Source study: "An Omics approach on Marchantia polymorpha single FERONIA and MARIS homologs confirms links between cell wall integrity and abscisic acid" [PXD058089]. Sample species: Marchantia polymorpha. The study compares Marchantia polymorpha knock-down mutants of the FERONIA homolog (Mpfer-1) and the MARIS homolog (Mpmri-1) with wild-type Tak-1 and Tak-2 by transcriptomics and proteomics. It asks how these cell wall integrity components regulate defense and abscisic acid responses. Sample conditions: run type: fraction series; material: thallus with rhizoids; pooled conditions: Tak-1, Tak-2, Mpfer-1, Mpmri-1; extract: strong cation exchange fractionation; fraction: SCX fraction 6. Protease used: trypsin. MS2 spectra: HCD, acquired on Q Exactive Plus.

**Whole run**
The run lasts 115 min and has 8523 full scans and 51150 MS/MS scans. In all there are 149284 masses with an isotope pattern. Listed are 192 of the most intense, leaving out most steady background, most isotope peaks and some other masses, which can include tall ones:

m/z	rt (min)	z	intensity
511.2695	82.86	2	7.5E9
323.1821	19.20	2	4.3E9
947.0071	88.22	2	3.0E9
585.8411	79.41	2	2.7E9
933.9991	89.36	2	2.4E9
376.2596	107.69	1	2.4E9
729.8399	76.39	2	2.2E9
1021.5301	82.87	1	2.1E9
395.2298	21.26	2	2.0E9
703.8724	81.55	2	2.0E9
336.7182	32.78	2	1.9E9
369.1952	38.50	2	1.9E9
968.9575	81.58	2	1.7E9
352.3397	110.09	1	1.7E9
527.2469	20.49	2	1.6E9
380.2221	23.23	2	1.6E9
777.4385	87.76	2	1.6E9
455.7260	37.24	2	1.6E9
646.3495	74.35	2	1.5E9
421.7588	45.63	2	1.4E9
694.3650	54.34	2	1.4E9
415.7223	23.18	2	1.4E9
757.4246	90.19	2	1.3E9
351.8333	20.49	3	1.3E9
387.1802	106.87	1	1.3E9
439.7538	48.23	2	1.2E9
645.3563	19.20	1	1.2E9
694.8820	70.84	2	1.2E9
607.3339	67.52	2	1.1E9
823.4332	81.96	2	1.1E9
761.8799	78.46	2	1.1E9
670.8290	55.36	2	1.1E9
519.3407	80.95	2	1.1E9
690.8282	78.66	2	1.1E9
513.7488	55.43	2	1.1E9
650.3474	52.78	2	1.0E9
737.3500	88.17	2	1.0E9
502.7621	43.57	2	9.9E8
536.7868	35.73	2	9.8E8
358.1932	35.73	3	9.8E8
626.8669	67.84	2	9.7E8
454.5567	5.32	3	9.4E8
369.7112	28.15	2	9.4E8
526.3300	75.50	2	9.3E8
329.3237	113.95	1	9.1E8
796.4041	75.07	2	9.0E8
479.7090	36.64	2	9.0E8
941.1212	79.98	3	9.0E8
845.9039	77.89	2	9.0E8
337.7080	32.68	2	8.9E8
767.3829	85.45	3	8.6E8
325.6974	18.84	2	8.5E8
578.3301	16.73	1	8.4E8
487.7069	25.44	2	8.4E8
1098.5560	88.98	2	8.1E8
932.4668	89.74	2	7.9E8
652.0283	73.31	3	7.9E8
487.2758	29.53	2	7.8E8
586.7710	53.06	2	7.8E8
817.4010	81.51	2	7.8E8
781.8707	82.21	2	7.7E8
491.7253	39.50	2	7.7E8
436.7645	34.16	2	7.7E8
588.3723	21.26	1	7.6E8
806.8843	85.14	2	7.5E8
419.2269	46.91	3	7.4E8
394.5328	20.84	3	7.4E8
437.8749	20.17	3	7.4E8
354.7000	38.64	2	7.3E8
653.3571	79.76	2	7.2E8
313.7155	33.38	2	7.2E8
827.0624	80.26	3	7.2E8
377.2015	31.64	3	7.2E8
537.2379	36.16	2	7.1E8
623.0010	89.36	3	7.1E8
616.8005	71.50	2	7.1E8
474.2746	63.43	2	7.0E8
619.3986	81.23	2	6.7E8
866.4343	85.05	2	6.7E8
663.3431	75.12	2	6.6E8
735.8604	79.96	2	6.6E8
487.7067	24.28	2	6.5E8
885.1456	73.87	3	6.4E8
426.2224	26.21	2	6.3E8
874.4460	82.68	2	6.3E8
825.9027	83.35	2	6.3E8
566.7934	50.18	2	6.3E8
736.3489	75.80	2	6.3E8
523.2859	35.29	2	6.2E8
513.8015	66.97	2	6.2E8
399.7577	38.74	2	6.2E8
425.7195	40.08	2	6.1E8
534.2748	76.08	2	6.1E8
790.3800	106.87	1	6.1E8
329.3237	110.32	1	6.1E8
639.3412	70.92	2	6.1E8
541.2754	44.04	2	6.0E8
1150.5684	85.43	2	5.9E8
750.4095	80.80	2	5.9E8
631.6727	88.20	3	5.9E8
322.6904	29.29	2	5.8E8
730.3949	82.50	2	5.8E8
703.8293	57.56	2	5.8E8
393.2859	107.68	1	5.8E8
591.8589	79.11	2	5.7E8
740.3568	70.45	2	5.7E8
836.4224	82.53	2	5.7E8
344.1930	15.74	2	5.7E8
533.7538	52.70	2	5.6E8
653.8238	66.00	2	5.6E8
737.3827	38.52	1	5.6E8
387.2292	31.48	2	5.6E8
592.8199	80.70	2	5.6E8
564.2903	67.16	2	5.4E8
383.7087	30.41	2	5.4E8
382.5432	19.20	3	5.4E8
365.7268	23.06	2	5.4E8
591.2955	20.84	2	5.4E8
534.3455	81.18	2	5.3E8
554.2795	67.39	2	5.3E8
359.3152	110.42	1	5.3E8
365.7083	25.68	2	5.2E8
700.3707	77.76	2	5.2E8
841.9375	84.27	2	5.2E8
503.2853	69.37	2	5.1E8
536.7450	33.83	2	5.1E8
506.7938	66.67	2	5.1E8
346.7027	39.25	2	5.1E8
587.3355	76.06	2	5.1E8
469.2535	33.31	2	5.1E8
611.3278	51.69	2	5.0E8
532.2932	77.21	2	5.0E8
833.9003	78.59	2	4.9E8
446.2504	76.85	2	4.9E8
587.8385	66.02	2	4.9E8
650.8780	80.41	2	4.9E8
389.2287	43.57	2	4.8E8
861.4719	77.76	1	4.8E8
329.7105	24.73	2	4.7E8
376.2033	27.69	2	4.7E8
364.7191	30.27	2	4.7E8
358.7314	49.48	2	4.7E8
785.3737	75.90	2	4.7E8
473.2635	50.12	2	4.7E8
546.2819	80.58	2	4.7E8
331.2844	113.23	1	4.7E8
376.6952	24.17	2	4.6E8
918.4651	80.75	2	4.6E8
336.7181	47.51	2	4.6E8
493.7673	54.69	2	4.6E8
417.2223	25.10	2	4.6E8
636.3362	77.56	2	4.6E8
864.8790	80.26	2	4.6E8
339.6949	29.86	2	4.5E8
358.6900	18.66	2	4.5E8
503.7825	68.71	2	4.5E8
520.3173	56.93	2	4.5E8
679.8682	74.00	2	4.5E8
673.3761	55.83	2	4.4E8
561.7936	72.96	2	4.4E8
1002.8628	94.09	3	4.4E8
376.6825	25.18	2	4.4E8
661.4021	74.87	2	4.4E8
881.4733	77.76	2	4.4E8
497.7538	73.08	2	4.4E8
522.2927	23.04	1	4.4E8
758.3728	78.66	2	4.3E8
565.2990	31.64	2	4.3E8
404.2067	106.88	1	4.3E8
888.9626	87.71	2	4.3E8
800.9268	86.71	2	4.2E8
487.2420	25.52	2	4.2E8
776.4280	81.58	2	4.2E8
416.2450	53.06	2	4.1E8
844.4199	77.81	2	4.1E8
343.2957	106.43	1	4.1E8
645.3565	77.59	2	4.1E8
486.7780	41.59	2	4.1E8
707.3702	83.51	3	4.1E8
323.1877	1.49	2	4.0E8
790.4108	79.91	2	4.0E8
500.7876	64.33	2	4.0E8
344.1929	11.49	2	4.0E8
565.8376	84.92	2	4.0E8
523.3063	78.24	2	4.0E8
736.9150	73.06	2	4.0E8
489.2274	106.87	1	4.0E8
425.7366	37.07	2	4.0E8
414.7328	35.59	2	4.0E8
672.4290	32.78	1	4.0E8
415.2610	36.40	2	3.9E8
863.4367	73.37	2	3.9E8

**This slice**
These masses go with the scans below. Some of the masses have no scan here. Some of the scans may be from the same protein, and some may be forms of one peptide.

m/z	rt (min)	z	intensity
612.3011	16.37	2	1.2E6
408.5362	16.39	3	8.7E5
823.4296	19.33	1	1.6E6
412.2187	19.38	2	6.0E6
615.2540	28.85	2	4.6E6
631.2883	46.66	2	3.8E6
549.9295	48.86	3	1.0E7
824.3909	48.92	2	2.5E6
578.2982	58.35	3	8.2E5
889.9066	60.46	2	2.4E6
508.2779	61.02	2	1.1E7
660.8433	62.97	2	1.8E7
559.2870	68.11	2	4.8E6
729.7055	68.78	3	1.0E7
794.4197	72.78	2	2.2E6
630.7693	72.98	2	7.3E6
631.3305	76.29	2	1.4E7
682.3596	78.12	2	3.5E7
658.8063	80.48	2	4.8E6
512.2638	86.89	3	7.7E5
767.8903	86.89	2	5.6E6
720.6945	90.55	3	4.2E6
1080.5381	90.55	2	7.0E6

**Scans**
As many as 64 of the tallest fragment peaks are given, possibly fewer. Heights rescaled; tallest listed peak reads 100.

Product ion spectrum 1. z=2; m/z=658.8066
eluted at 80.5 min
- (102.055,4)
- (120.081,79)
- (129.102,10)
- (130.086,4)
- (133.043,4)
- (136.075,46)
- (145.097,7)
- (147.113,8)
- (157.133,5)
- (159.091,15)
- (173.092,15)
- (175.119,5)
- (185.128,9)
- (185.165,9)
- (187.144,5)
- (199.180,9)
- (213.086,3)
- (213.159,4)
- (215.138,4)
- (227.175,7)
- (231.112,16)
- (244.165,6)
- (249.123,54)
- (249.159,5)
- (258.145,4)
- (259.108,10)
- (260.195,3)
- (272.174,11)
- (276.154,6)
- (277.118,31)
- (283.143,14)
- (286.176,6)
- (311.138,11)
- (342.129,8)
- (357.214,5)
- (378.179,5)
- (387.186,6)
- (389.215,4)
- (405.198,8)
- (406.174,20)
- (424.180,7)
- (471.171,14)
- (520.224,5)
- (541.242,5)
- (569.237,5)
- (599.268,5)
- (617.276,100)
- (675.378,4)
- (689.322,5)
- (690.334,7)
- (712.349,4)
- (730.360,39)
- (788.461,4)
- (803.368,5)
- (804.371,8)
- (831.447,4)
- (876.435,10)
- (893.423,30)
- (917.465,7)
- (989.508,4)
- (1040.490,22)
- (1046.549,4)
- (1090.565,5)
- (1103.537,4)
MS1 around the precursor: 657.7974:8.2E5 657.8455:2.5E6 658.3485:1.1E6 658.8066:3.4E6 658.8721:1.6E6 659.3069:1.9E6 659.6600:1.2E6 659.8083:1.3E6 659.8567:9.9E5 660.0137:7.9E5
Peak assignments: 147.113 = y1, 276.154 = y2, 405.198 = y3, 520.224 = y4, 617.276 = y5, 730.360 = y6, 893.423 = y7, 1040.490 = y8, 277.118 = b2, 129.102 = y1-H2O, 130.086 = y1-NH3, 258.145 = y2-H2O, 387.186 = y3-H2O, 599.268 = y5-H2O, 712.349 = y6-H2O, 259.108 = b2-H2O, 406.174 = b3-H2O, 569.237 = b4-H2O, 102.055 = a1, 249.123 = a2, 213.086 = internal-PD, 283.143 = internal-FY-CO, 311.138 = internal-FY, 342.129 = internal-PDE, 471.171 = internal-PDEE, 120.081 = Imm-F, 136.075 = Imm-Y
Top hit: EFFYLPDEEK
Confidence: almost certain, 99%

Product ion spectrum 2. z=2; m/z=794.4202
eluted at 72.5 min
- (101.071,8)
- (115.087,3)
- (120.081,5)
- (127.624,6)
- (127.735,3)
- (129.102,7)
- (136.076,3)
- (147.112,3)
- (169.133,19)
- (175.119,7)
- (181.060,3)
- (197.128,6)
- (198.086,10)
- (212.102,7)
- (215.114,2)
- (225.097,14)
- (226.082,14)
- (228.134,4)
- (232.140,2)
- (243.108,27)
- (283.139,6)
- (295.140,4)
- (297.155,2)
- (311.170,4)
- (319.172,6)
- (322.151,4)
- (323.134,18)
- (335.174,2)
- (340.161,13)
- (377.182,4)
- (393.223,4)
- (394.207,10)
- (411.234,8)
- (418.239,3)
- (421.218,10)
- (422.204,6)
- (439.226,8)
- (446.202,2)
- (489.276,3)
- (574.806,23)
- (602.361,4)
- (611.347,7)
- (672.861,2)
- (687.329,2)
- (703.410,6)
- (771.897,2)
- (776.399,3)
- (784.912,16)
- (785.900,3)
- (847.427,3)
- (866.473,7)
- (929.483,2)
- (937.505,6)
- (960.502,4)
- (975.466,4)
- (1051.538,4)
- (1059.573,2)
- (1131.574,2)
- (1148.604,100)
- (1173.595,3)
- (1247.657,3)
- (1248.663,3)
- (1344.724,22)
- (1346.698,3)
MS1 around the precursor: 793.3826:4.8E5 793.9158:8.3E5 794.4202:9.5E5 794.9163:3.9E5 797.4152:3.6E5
Peak assignments: 175.119 = y1, 232.140 = y2, 319.172 = y3, 418.239 = y4, 489.276 = y5, 602.361 = y6, 703.410 = y7, 866.473 = y8, 937.505 = y9, 1051.538 = y10, 1148.604 = y11, 574.806 = y11++, 1247.657 = y12, 1344.724 = y13, 672.861 = y13++, 243.108 = b2, 340.161 = b3, 439.226 = b4, 1131.574 = y11-NH3, 225.097 = b2-H2O, 226.082 = b2-NH3, 322.151 = b3-H2O, 323.134 = b3-NH3, 421.218 = b4-H2O, 422.204 = b4-NH3, 101.071 = a1, 215.114 = a2, 411.234 = a4, 784.912 = prec-H2O++, 169.133 = internal-PV-CO, 197.128 = internal-PV, 212.102 = internal-NP, 283.139 = internal-PNA, 311.170 = internal-NPV, 446.202 = internal-PNAY, 136.076 = Imm-Y, 1248.663 = y12 isotope
Top hit: QNPVPNAYTLAVSGR with an M+1 precursor
Confidence: almost certain, 99%

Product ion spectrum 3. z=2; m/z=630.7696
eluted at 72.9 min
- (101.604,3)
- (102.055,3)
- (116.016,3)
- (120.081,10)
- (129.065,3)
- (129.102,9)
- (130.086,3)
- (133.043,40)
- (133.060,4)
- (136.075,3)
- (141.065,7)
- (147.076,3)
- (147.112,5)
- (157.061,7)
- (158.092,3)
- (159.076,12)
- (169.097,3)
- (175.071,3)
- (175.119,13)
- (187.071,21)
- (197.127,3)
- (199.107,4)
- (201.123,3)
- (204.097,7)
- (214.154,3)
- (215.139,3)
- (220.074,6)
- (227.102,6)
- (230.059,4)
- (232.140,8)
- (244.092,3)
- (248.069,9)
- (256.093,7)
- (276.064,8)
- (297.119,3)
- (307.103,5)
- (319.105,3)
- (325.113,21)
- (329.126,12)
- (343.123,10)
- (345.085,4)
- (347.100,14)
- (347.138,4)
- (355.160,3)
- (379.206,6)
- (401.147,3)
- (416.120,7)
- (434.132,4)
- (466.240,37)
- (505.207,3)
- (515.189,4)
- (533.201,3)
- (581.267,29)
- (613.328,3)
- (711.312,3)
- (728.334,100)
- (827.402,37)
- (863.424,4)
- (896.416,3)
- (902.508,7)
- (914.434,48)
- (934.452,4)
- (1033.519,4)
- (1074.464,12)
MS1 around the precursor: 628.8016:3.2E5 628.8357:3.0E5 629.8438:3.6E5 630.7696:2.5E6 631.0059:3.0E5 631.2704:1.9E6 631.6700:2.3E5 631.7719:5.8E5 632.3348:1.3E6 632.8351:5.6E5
Peak assignments: 175.119 = y1, 232.140 = y2, 379.206 = y3, 466.240 = y4, 581.267 = y5, 728.334 = y6, 827.402 = y7, 914.434 = y8, 1074.464 = y9, 187.071 = b2, 347.100 = b3, 434.132 = b4, 533.201 = b5, 158.092 = y1-NH3, 711.312 = y6-NH3, 896.416 = y8-H2O, 416.120 = b4-H2O, 515.189 = b5-H2O, 159.076 = a2, 319.105 = a3, 505.207 = a5, 220.074 = internal-C[Carbamidomethyl]S-CO, 230.059 = internal-C[Carbamidomethyl]S-H2O, 248.069 = internal-C[Carbamidomethyl]S, 276.064 = internal-DC[Carbamidomethyl], 329.126 = internal-C[Carbamidomethyl]SV-H2O, 347.138 = internal-C[Carbamidomethyl]SV, 120.081 = Imm-F, 133.043 = Imm-C(cam)
Top hit: ADC[Carbamidomethyl]SVFDSFGR
Confidence: almost certain, 99%

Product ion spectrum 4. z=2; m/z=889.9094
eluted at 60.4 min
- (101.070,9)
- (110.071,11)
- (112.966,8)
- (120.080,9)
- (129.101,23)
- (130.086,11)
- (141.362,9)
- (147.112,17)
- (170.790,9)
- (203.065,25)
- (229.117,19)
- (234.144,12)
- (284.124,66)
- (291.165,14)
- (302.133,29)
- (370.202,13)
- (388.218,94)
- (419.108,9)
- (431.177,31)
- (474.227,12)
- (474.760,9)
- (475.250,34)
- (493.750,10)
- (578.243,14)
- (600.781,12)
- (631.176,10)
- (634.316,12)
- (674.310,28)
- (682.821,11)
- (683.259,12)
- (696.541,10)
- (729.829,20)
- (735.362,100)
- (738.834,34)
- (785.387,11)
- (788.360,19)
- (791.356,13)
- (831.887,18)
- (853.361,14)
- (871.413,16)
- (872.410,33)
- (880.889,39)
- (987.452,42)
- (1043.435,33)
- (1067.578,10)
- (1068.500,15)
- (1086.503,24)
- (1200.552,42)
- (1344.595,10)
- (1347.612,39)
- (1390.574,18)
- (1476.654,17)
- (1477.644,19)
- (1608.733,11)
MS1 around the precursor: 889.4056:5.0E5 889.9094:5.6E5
Peak assignments: 147.112 = y1, 234.144 = y2, 291.165 = y3, 388.218 = y4, 475.250 = y5, 735.362 = y7, 872.410 = y8, 987.452 = y9, 1086.503 = y10, 1200.552 = y11, 600.781 = y11++, 1347.612 = y12, 674.310 = y12++, 1476.654 = y13, 738.834 = y13++, 788.360 = y14++, 831.887 = y15++, 203.065 = b2, 302.133 = b3, 431.177 = b4, 578.243 = b5, 791.356 = b7, 1043.435 = b9, 1390.574 = b12, 129.101 = y1-H2O, 130.086 = y1-NH3, 370.202 = y4-H2O, 1068.500 = y10-H2O, 729.829 = y13-H2O++, 284.124 = b3-H2O, 880.889 = prec-NH3++, 229.117 = internal-VE, 110.071 = Imm-H, 120.080 = Imm-F
Top hit: DSVEFNVDHPYSPGSK with an M+1 precursor
Confidence: almost certain, 99%

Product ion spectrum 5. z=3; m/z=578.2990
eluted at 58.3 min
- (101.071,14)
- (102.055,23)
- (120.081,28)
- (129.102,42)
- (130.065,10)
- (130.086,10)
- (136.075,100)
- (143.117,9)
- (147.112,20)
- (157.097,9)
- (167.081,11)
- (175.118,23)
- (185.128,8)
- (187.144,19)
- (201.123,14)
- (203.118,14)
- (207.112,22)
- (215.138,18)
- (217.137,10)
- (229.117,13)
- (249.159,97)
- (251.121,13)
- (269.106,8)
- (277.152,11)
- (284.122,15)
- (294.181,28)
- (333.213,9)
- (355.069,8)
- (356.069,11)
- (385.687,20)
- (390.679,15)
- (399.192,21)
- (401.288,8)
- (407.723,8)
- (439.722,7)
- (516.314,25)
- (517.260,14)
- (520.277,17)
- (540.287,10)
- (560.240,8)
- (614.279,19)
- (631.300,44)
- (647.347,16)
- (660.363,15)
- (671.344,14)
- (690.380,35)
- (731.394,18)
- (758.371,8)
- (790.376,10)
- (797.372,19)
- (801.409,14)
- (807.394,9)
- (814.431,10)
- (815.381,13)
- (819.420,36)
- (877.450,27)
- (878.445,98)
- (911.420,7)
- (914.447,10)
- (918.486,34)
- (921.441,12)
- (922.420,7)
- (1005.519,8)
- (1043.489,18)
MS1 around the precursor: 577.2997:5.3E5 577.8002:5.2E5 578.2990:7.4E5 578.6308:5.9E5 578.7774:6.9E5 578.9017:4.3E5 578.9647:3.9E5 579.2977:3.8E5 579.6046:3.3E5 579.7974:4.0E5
Peak assignments: nothing assigned
Top hit: unassigned

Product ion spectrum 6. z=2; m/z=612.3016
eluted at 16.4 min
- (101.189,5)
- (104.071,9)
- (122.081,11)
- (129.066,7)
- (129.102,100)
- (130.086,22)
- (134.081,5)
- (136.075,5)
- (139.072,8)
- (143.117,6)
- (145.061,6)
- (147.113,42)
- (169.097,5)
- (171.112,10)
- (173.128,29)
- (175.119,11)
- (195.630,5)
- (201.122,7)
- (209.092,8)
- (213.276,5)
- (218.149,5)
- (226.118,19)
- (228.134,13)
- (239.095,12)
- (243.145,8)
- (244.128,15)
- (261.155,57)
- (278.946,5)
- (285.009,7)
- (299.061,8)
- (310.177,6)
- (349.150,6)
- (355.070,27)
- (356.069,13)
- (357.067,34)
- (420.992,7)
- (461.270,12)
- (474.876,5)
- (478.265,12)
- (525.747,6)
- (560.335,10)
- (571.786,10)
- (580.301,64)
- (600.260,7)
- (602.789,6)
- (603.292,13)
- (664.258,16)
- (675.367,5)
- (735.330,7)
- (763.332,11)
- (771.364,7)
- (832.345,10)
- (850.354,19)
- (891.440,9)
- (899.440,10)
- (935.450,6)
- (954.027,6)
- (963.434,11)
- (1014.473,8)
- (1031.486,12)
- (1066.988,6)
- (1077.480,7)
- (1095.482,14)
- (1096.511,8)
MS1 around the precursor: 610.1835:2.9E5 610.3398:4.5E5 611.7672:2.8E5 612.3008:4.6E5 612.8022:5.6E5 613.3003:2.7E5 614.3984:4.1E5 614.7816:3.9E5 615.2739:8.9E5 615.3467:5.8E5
Peak assignments: 147.113 = y1, 261.155 = y2, 461.270 = y4, 560.335 = y5, 675.367 = y6, 891.440 = y8, 1095.482 = y10, 664.258 = b6, 763.332 = b7, 850.354 = b8, 963.434 = b9, 1077.480 = b10, 129.102 = y1-H2O, 130.086 = y1-NH3, 243.145 = y2-H2O, 244.128 = y2-NH3, 169.097 = b2-NH3, 600.260 = b6-CH4SO, 832.345 = b8-H2O, 899.440 = b9-CH4SO, 735.330 = a7, 935.450 = a9, 580.301 = prec-CH4SO++, 603.292 = prec-H2O++
Top hit: KGM[Oxidation]SEDVSINK
Confidence: almost certain, 99%

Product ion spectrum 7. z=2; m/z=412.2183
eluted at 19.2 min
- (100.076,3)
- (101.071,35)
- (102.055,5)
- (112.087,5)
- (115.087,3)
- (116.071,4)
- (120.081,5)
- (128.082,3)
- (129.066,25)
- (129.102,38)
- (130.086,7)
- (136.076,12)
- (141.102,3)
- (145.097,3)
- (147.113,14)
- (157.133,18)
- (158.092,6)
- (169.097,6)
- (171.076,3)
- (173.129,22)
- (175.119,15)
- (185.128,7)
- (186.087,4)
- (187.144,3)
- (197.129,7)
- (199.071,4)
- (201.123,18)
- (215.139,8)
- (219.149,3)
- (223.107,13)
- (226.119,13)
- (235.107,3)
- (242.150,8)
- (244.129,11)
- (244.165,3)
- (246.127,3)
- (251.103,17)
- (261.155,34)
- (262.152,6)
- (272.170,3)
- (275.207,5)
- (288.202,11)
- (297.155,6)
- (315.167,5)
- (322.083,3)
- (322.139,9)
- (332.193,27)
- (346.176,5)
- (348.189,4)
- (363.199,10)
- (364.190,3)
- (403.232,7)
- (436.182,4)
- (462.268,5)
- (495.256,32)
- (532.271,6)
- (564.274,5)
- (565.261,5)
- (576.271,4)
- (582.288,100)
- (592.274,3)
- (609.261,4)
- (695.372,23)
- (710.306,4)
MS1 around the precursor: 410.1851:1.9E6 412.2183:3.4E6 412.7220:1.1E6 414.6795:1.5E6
Peak assignments: 147.113 = y1, 261.155 = y2, 332.193 = y3, 495.256 = y4, 582.288 = y5, 695.372 = y6, 348.189 = y6++, 129.066 = b2, 242.150 = b3, 129.102 = y1-H2O, 130.086 = y1-NH3, 244.129 = y2-NH3, 315.167 = y3-NH3, 564.274 = y5-H2O, 565.261 = y5-NH3, 101.071 = a2, 157.133 = internal-AI-CO, 158.092 = internal-AN-CO, 173.129 = internal-IS-CO, 185.128 = internal-AI, 186.087 = internal-AN, 201.123 = internal-IS, 223.107 = internal-SY-CO, 235.107 = internal-YA, 251.103 = internal-SY, 322.139 = internal-SYA, 436.182 = internal-SYAN, 136.076 = Imm-Y
Top hit: GAISYANK
Confidence: almost certain, 99%

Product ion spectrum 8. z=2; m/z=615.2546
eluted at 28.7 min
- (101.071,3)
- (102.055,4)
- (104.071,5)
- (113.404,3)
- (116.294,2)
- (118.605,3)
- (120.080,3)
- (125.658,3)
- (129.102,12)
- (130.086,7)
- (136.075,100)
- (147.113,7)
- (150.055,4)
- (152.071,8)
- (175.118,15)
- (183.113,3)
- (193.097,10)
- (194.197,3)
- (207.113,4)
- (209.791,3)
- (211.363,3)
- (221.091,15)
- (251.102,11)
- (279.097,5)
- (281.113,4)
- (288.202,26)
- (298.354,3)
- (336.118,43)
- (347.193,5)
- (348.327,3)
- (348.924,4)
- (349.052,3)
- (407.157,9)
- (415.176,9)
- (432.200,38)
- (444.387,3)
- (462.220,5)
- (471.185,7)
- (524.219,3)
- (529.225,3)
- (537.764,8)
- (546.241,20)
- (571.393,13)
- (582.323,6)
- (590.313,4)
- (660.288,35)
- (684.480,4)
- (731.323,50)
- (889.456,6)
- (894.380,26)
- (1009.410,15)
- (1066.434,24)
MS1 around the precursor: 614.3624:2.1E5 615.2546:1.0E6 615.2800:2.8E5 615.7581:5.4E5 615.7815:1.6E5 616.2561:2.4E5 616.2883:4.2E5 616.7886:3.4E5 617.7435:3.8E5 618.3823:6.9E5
Peak assignments: 175.118 = y1, 432.200 = y3, 546.241 = y4, 660.288 = y5, 731.323 = y6, 894.380 = y7, 1009.410 = y8, 1066.434 = y9, 221.091 = b2, 336.118 = b3, 415.176 = y3-NH3, 193.097 = a2, 251.102 = internal-DY-CO, 279.097 = internal-DY, 407.157 = internal-GDYA, 136.075 = Imm-Y
Top hit: YGDYANNPC[Carbamidomethyl]R
Confidence: almost certain, 99%

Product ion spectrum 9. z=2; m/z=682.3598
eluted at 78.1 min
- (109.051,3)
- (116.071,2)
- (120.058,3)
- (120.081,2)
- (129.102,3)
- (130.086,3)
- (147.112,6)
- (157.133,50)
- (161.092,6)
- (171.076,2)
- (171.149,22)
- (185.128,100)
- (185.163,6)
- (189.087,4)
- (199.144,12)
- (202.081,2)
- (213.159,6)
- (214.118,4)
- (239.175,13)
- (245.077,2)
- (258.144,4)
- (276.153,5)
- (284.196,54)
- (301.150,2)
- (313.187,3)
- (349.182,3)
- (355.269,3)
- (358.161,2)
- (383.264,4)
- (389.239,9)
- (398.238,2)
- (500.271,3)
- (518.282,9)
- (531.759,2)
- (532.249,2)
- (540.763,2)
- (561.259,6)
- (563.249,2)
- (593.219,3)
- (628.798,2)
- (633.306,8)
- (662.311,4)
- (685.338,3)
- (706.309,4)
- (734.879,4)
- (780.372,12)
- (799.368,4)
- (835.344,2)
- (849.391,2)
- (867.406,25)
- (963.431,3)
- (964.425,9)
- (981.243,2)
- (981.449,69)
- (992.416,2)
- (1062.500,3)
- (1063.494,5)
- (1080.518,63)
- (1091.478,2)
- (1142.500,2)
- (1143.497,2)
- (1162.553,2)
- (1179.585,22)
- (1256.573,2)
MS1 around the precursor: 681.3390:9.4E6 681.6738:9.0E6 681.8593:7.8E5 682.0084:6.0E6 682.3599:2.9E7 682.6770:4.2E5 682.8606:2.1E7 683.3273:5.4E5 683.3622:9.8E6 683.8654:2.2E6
Peak assignments: 147.112 = y1, 276.153 = y2, 389.239 = y3, 518.282 = y4, 633.306 = y5, 780.372 = y6, 867.406 = y7, 981.449 = y8, 1080.518 = y9, 540.763 = y9++, 1179.585 = y10, 185.128 = b2, 284.196 = b3, 383.264 = b4, 129.102 = y1-H2O, 130.086 = y1-NH3, 258.144 = y2-H2O, 500.271 = y4-H2O, 849.391 = y7-H2O, 963.431 = y8-H2O, 964.425 = y8-NH3, 1062.500 = y9-H2O, 1063.494 = y9-NH3, 531.759 = y9-H2O++, 532.249 = y9-NH3++, 1162.553 = y10-NH3, 157.133 = a2, 355.269 = a4, 171.149 = internal-VV-CO, 185.163 = internal-LV-CO, 199.144 = internal-VV, 202.081 = internal-NS, 213.159 = internal-LV, 214.118 = internal-VN, 245.077 = internal-DE, 301.150 = internal-VNS, 313.187 = internal-VVN, 358.161 = internal-DEL, 120.081 = Imm-F
Top hit: ALVVNSFDELEK
Confidence: almost certain, 99%
Probably co-isolated: TSDGTIVLLDEVHTPDSSR, charge 3, m/z 681.34; its peaks: 189.087 = b2, 349.182 = y3, 561.259 = y5, 662.311 = y6, 799.368 = y7, 1142.500 = y10

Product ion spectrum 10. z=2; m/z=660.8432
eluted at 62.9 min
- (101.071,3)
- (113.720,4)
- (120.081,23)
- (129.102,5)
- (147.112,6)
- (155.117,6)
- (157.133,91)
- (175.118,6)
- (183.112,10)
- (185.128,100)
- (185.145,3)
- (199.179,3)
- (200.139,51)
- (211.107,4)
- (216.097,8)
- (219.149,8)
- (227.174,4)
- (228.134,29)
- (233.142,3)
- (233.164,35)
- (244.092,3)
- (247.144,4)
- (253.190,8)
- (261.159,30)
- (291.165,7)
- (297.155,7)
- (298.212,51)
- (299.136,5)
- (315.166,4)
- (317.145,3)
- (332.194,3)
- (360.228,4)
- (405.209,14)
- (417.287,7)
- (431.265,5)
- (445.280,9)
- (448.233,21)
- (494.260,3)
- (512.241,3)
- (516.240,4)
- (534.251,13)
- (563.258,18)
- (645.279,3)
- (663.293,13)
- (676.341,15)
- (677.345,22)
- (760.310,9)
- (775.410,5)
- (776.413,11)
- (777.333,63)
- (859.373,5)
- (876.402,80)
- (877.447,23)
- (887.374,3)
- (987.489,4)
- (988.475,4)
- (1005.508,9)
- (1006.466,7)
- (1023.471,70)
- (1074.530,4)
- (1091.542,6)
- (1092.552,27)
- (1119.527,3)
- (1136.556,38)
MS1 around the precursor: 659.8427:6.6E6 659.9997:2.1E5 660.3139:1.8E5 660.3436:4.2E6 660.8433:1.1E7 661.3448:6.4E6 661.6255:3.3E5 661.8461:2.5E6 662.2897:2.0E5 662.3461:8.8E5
Peak assignments: 147.112 = y1, 291.165 = y3, 405.209 = y4, 534.251 = y5, 663.293 = y6, 777.333 = y7, 876.402 = y8, 1023.471 = y9, 512.241 = y9++, 1136.556 = y10, 185.128 = b2, 298.212 = b3, 445.280 = b4, 129.102 = y1-H2O, 516.240 = y5-H2O, 645.279 = y6-H2O, 760.310 = y7-NH3, 859.373 = y8-NH3, 1119.527 = y10-NH3, 157.133 = a2, 417.287 = a4, 199.179 = internal-IL-CO, 216.097 = internal-NE-CO, 219.149 = internal-FV-CO, 227.174 = internal-IL, 233.164 = internal-LF-CO, 244.092 = internal-NE, 247.144 = internal-FV, 261.159 = internal-LF, 360.228 = internal-LFV, 120.081 = Imm-F
Top hit: AILFVNEENGSK
Confidence: almost certain, 99%

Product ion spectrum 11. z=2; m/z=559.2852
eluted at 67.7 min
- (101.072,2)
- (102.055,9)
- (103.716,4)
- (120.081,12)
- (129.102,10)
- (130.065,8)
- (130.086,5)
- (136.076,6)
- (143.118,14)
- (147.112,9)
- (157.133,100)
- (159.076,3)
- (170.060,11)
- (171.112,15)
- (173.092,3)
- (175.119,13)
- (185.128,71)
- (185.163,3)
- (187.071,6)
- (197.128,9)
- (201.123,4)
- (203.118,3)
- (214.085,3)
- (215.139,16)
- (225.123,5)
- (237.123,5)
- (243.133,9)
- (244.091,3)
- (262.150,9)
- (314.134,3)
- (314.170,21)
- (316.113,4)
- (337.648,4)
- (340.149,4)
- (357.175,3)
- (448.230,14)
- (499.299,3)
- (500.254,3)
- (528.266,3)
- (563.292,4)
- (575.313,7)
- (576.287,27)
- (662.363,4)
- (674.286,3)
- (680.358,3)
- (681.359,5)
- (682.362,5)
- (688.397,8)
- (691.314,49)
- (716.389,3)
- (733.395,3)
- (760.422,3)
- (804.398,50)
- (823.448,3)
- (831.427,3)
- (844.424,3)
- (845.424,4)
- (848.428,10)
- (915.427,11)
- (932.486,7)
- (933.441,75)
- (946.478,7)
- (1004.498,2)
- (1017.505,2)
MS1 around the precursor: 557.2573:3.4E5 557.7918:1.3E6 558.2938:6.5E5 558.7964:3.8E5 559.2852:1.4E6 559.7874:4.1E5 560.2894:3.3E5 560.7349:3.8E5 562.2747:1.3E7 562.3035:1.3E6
Peak assignments: 175.119 = y1, 262.150 = y2, 448.230 = y3, 576.287 = y4, 691.314 = y5, 804.398 = y6, 933.441 = y7, 185.128 = b2, 314.170 = b3, 674.286 = y5-NH3, 337.648 = y5-NH3++, 915.427 = y7-H2O, 157.133 = a2, 215.139 = internal-LE-CO, 225.123 = internal-LE-H2O, 243.133 = internal-LE, 244.091 = internal-DQ, 357.175 = internal-IDQ, 101.072 = Imm-Q, 102.055 = Imm-E
Top hit: ALEIDQWSR
Confidence: almost certain, 99%

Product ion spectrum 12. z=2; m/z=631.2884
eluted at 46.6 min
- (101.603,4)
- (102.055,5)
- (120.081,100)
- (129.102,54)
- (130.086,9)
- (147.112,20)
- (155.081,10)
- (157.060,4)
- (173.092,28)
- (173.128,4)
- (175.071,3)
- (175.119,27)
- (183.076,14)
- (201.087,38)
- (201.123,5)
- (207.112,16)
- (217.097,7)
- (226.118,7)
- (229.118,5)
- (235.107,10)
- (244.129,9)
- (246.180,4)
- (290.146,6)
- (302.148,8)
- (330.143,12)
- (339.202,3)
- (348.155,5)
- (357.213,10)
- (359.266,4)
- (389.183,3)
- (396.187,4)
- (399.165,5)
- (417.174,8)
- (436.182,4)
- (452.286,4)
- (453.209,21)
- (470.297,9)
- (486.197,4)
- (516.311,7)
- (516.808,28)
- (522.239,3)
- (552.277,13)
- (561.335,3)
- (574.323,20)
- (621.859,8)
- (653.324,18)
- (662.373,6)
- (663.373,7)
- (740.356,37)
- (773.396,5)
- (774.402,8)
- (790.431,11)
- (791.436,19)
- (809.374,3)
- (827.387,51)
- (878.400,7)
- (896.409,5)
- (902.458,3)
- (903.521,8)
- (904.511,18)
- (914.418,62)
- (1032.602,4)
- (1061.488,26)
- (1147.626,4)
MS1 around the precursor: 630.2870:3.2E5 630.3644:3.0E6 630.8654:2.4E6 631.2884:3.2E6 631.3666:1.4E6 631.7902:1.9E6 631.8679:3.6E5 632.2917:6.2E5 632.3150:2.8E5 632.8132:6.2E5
Peak assignments: 175.119 = y1, 290.146 = y2, 453.209 = y3, 552.277 = y4, 653.324 = y5, 740.356 = y6, 827.387 = y7, 914.418 = y8, 1061.488 = y9, 201.087 = b2, 348.155 = b3, 809.374 = b8, 436.182 = y3-NH3, 896.409 = y8-H2O, 522.239 = y9-H2O++, 183.076 = b2-H2O, 330.143 = b3-H2O, 417.174 = b4-H2O, 102.055 = a1, 173.092 = a2, 157.060 = internal-SS-H2O, 173.128 = internal-TV-CO, 175.071 = internal-SS, 201.123 = internal-TV, 207.112 = internal-FS-CO, 217.097 = internal-FS-H2O, 235.107 = internal-FS, 120.081 = Imm-F
Top hit: EAFSSSTVYDR
Confidence: almost certain, 99%
Probably co-isolated: IDKIQTSDLVK, charge 2, m/z 630.36; its peaks: 147.112 = y1, 229.118 = b2, 246.180 = y2, 357.213 = b3, 359.266 = y3, 470.297 = b4, 662.373 = y6, 790.431 = y7

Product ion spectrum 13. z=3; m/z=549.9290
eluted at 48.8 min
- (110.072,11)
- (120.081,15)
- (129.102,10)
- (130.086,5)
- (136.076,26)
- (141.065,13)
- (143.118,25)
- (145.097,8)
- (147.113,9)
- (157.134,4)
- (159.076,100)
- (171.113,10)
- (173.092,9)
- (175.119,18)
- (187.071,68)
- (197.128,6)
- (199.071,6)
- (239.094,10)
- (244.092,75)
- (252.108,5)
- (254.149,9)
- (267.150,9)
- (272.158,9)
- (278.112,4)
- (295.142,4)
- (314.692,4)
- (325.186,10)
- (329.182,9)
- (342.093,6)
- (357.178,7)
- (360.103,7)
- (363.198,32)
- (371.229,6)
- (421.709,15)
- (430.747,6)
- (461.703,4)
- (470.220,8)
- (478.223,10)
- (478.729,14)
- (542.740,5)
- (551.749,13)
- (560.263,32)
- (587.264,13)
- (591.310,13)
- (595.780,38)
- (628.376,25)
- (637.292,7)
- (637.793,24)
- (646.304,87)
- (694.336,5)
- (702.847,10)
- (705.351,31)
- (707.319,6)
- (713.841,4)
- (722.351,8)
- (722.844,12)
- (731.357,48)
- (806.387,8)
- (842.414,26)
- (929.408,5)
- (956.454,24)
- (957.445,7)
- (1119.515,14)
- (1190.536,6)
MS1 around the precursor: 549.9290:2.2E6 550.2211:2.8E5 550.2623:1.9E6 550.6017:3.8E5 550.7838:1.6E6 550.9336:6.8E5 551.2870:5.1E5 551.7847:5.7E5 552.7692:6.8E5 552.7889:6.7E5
Peak assignments: 175.119 = y1, 363.198 = y3, 478.223 = y4, 591.310 = y5, 705.351 = y6, 842.414 = y7, 421.709 = y7++, 956.454 = y8, 478.729 = y8++, 1119.515 = y9, 560.263 = y9++, 595.780 = y10++, 646.304 = y11++, 702.847 = y12++, 731.357 = y13++, 187.071 = b2, 244.092 = b3, 357.178 = b4, 470.220 = y8-NH3++, 551.749 = y9-NH3++, 587.264 = y10-NH3++, 637.793 = y11-NH3++, 694.336 = y12-NH3++, 722.351 = y13-H2O++, 722.844 = y13-NH3++, 159.076 = a2, 329.182 = a4, 143.118 = internal-GL-CO, 145.097 = internal-TA-CO, 171.113 = internal-GL, 173.092 = internal-TA, 252.108 = internal-NH, 254.149 = internal-GLT-H2O, 272.158 = internal-GLT, 278.112 = internal-YN, 110.072 = Imm-H, 136.076 = Imm-Y
Top hit: DAGLTAYNHNLDTSR
Confidence: almost certain, 99%

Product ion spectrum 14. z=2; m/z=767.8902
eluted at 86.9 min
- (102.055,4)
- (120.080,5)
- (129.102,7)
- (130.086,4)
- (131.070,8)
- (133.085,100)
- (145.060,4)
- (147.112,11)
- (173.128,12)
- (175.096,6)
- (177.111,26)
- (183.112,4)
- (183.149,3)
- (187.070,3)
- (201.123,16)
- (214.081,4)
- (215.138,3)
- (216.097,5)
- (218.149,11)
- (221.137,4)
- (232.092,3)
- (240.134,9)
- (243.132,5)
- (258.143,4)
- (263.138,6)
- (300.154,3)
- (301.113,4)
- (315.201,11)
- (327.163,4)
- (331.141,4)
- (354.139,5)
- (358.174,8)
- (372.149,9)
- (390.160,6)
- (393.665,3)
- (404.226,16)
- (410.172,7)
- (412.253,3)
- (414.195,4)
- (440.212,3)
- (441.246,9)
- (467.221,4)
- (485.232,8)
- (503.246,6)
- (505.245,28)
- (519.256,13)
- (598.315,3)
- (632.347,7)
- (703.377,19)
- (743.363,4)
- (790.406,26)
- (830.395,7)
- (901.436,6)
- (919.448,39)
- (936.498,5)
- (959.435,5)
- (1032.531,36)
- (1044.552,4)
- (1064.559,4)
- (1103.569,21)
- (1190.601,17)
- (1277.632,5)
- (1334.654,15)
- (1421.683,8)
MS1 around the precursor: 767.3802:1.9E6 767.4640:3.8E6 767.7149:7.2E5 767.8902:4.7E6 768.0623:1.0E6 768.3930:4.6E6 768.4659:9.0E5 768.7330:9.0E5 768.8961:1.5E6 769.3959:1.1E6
Peak assignments: 147.112 = y1, 218.149 = y2, 404.226 = y3, 519.256 = y4, 703.377 = y6, 790.406 = y7, 919.448 = y8, 1032.531 = y9, 1103.569 = y10, 1190.601 = y11, 1277.632 = y12, 1334.654 = y13, 1421.683 = y14, 201.123 = b2, 258.143 = b3, 503.246 = b6, 129.102 = y1-H2O, 130.086 = y1-NH3, 901.436 = y8-H2O, 183.112 = b2-H2O, 240.134 = b3-H2O, 327.163 = b4-H2O, 414.195 = b5-H2O, 485.232 = b6-H2O, 598.315 = b7-H2O, 173.128 = a2, 145.060 = internal-SG, 214.081 = internal-SGS-H2O, 215.138 = internal-LE-CO, 232.092 = internal-SGS, 243.132 = internal-LE, 300.154 = internal-ALD, 102.055 = Imm-E
Top hit: LSGSSALESALDWAK
Confidence: almost certain, 99%

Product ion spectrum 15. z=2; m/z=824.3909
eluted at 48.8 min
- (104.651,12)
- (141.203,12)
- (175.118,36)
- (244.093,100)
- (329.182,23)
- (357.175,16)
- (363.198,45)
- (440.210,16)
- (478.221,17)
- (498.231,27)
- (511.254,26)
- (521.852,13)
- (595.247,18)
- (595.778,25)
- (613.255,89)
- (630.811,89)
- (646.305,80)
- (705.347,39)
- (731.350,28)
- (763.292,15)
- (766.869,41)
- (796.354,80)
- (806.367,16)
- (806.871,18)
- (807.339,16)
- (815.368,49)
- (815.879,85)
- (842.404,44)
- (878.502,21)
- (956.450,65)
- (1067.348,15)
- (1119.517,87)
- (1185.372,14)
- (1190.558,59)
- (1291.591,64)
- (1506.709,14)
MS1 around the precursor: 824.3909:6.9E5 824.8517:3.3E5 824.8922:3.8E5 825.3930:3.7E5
The same neutral mass as scan 13, in a different charge state and at about the same time. The peaks in common include scan 13's y4, y6, y7, y8, y9, y10++, y11++ and y13++.
Peak assignments: 175.118 = y1, 363.198 = y3, 478.221 = y4, 705.347 = y6, 842.404 = y7, 956.450 = y8, 1119.517 = y9, 1190.558 = y10, 595.778 = y10++, 1291.591 = y11, 646.305 = y11++, 731.350 = y13++, 766.869 = y14++, 244.093 = b3, 357.175 = b4, 806.367 = b8, 440.210 = b5-H2O, 511.254 = b6-H2O, 329.182 = a4, 815.368 = prec-H2O++, 815.879 = prec-NH3++
Top hit: DAGLTAYNHNLDTSR
Confidence: almost certain, 99%

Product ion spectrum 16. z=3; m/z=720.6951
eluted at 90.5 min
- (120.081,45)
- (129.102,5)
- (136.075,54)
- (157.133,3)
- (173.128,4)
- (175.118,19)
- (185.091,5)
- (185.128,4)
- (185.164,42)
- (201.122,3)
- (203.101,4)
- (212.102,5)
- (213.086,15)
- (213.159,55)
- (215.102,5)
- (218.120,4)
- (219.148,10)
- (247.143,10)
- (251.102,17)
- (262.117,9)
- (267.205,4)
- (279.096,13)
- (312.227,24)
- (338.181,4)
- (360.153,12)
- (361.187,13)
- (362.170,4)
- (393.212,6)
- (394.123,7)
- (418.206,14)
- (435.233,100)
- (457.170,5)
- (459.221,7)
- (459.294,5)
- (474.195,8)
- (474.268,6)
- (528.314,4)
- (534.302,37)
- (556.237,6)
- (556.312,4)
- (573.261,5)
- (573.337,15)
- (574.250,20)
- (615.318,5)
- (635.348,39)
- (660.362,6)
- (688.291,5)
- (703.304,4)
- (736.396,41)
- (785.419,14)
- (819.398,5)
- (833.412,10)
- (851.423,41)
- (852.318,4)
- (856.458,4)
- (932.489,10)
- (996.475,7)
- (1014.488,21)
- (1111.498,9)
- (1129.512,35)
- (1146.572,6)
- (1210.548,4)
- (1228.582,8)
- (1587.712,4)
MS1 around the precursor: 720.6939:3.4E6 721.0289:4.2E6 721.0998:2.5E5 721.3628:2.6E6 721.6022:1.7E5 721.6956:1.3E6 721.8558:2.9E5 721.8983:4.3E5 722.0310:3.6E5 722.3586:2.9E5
Peak assignments: 175.118 = y1, 338.181 = y2, 435.233 = y3, 218.120 = y3++, 534.302 = y4, 635.348 = y5, 736.396 = y6, 851.423 = y7, 1014.488 = y8, 1129.512 = y9, 1228.582 = y10, 213.159 = b2, 312.227 = b3, 459.294 = b4, 573.337 = b5, 785.419 = b7, 932.489 = b8, 1146.572 = b10, 418.206 = y3-NH3, 833.412 = y7-H2O, 996.475 = y8-H2O, 1111.498 = y9-H2O, 556.312 = b5-NH3, 185.164 = a2, 173.128 = internal-TV-CO, 185.091 = internal-PD-CO, 201.122 = internal-TV, 203.101 = internal-TT, 212.102 = internal-NP, 213.086 = internal-PD, 215.102 = internal-VD, 219.148 = internal-VF-CO, 247.143 = internal-VF, 251.102 = internal-DY-CO, 262.117 = internal-FN, 279.096 = internal-DY, 360.153 = internal-PDF, 361.187 = internal-VFN, 362.170 = internal-DFV, 394.123 = internal-DYD, 459.221 = internal-PDFV, 474.195 = internal-FNPD, 574.250 = internal-PDFVD, 120.081 = Imm-F, 136.075 = Imm-Y
Top hit: IVVFNPDFVDYDTTVPYR
Confidence: almost certain, 99%

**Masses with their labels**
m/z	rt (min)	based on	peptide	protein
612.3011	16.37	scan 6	KGM[Oxidation]SEDVSINK	SNU114 homolog (A0A2R6XMT2)
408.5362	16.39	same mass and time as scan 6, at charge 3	KGM[Oxidation]SEDVSINK	SNU114 homolog (A0A2R6XMT2)
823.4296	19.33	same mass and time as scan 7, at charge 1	GAISYANK	Carboxypeptidase Q (A0AAF6ASW2)
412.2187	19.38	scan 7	GAISYANK	Carboxypeptidase Q (A0AAF6ASW2)
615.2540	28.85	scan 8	YGDYANNPC[Carbamidomethyl]R	Carboxypeptidase Q (A0AAF6ASW2)
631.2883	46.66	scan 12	EAFSSSTVYDR	Carboxypeptidase Q (A0AAF6ASW2)
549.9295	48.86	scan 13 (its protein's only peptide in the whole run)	DAGLTAYNHNLDTSR	biotin synthase (A0A176WM00) (rests on one peptide)
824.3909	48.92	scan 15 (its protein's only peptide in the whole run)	DAGLTAYNHNLDTSR	biotin synthase (A0A176WM00) (rests on one peptide)
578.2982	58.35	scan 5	unknown	-
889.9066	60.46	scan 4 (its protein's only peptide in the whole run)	DSVEFNVDHPYSPGSK with an M+1 precursor	GRAM domain-containing protein (A0A176WL21) (rests on one peptide)
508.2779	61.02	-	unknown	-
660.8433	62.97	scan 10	AILFVNEENGSK	Carboxypeptidase Q (A0AAF6ASW2)
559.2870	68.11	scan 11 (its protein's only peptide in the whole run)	ALEIDQWSR	Peptidase M48 domain-containing protein (A0A176VY56) (rests on one peptide)
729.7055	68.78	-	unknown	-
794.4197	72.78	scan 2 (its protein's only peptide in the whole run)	QNPVPNAYTLAVSGR with an M+1 precursor	Peptidase M48 domain-containing protein (A0A176VY56) (rests on one peptide)
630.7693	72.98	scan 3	ADC[Carbamidomethyl]SVFDSFGR	SNU114 homolog (A0A2R6XMT2)
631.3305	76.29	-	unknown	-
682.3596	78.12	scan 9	ALVVNSFDELEK	Carboxypeptidase Q (A0AAF6ASW2)
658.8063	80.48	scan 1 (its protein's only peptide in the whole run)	EFFYLPDEEK	Fe2OG dioxygenase domain-containing protein (A0AAF6B2N5) (rests on one peptide)
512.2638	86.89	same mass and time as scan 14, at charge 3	LSGSSALESALDWAK	Carboxypeptidase Q (A0AAF6ASW2)
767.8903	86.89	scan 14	LSGSSALESALDWAK	Carboxypeptidase Q (A0AAF6ASW2)
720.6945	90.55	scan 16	IVVFNPDFVDYDTTVPYR	Carboxypeptidase Q (A0AAF6ASW2)
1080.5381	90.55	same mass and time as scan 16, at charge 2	IVVFNPDFVDYDTTVPYR	Carboxypeptidase Q (A0AAF6ASW2)

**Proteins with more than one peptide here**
- Scans 2 and 11: 2 peptides of Peptidase M48 domain-containing protein (AXG93_4368s1980, A0A176VY56). These scans cover residues 312-326 and 476-484 of its 514 residues.
- Scans 3 and 6: 2 peptides of SNU114 homolog (MARPO_0008s0107, A0A2R6XMT2). These scans cover residues 503-513 and 959-969 of its 990 residues.
- Scans 7, 8, 9, 10, 12, 14 and 16: 7 peptides of Carboxypeptidase Q (Mp_1g21900, A0AAF6ASW2). These scans cover residues 64-74, 86-100, 158-169, 178-195, 334-353 and 434-443 of its 502 residues.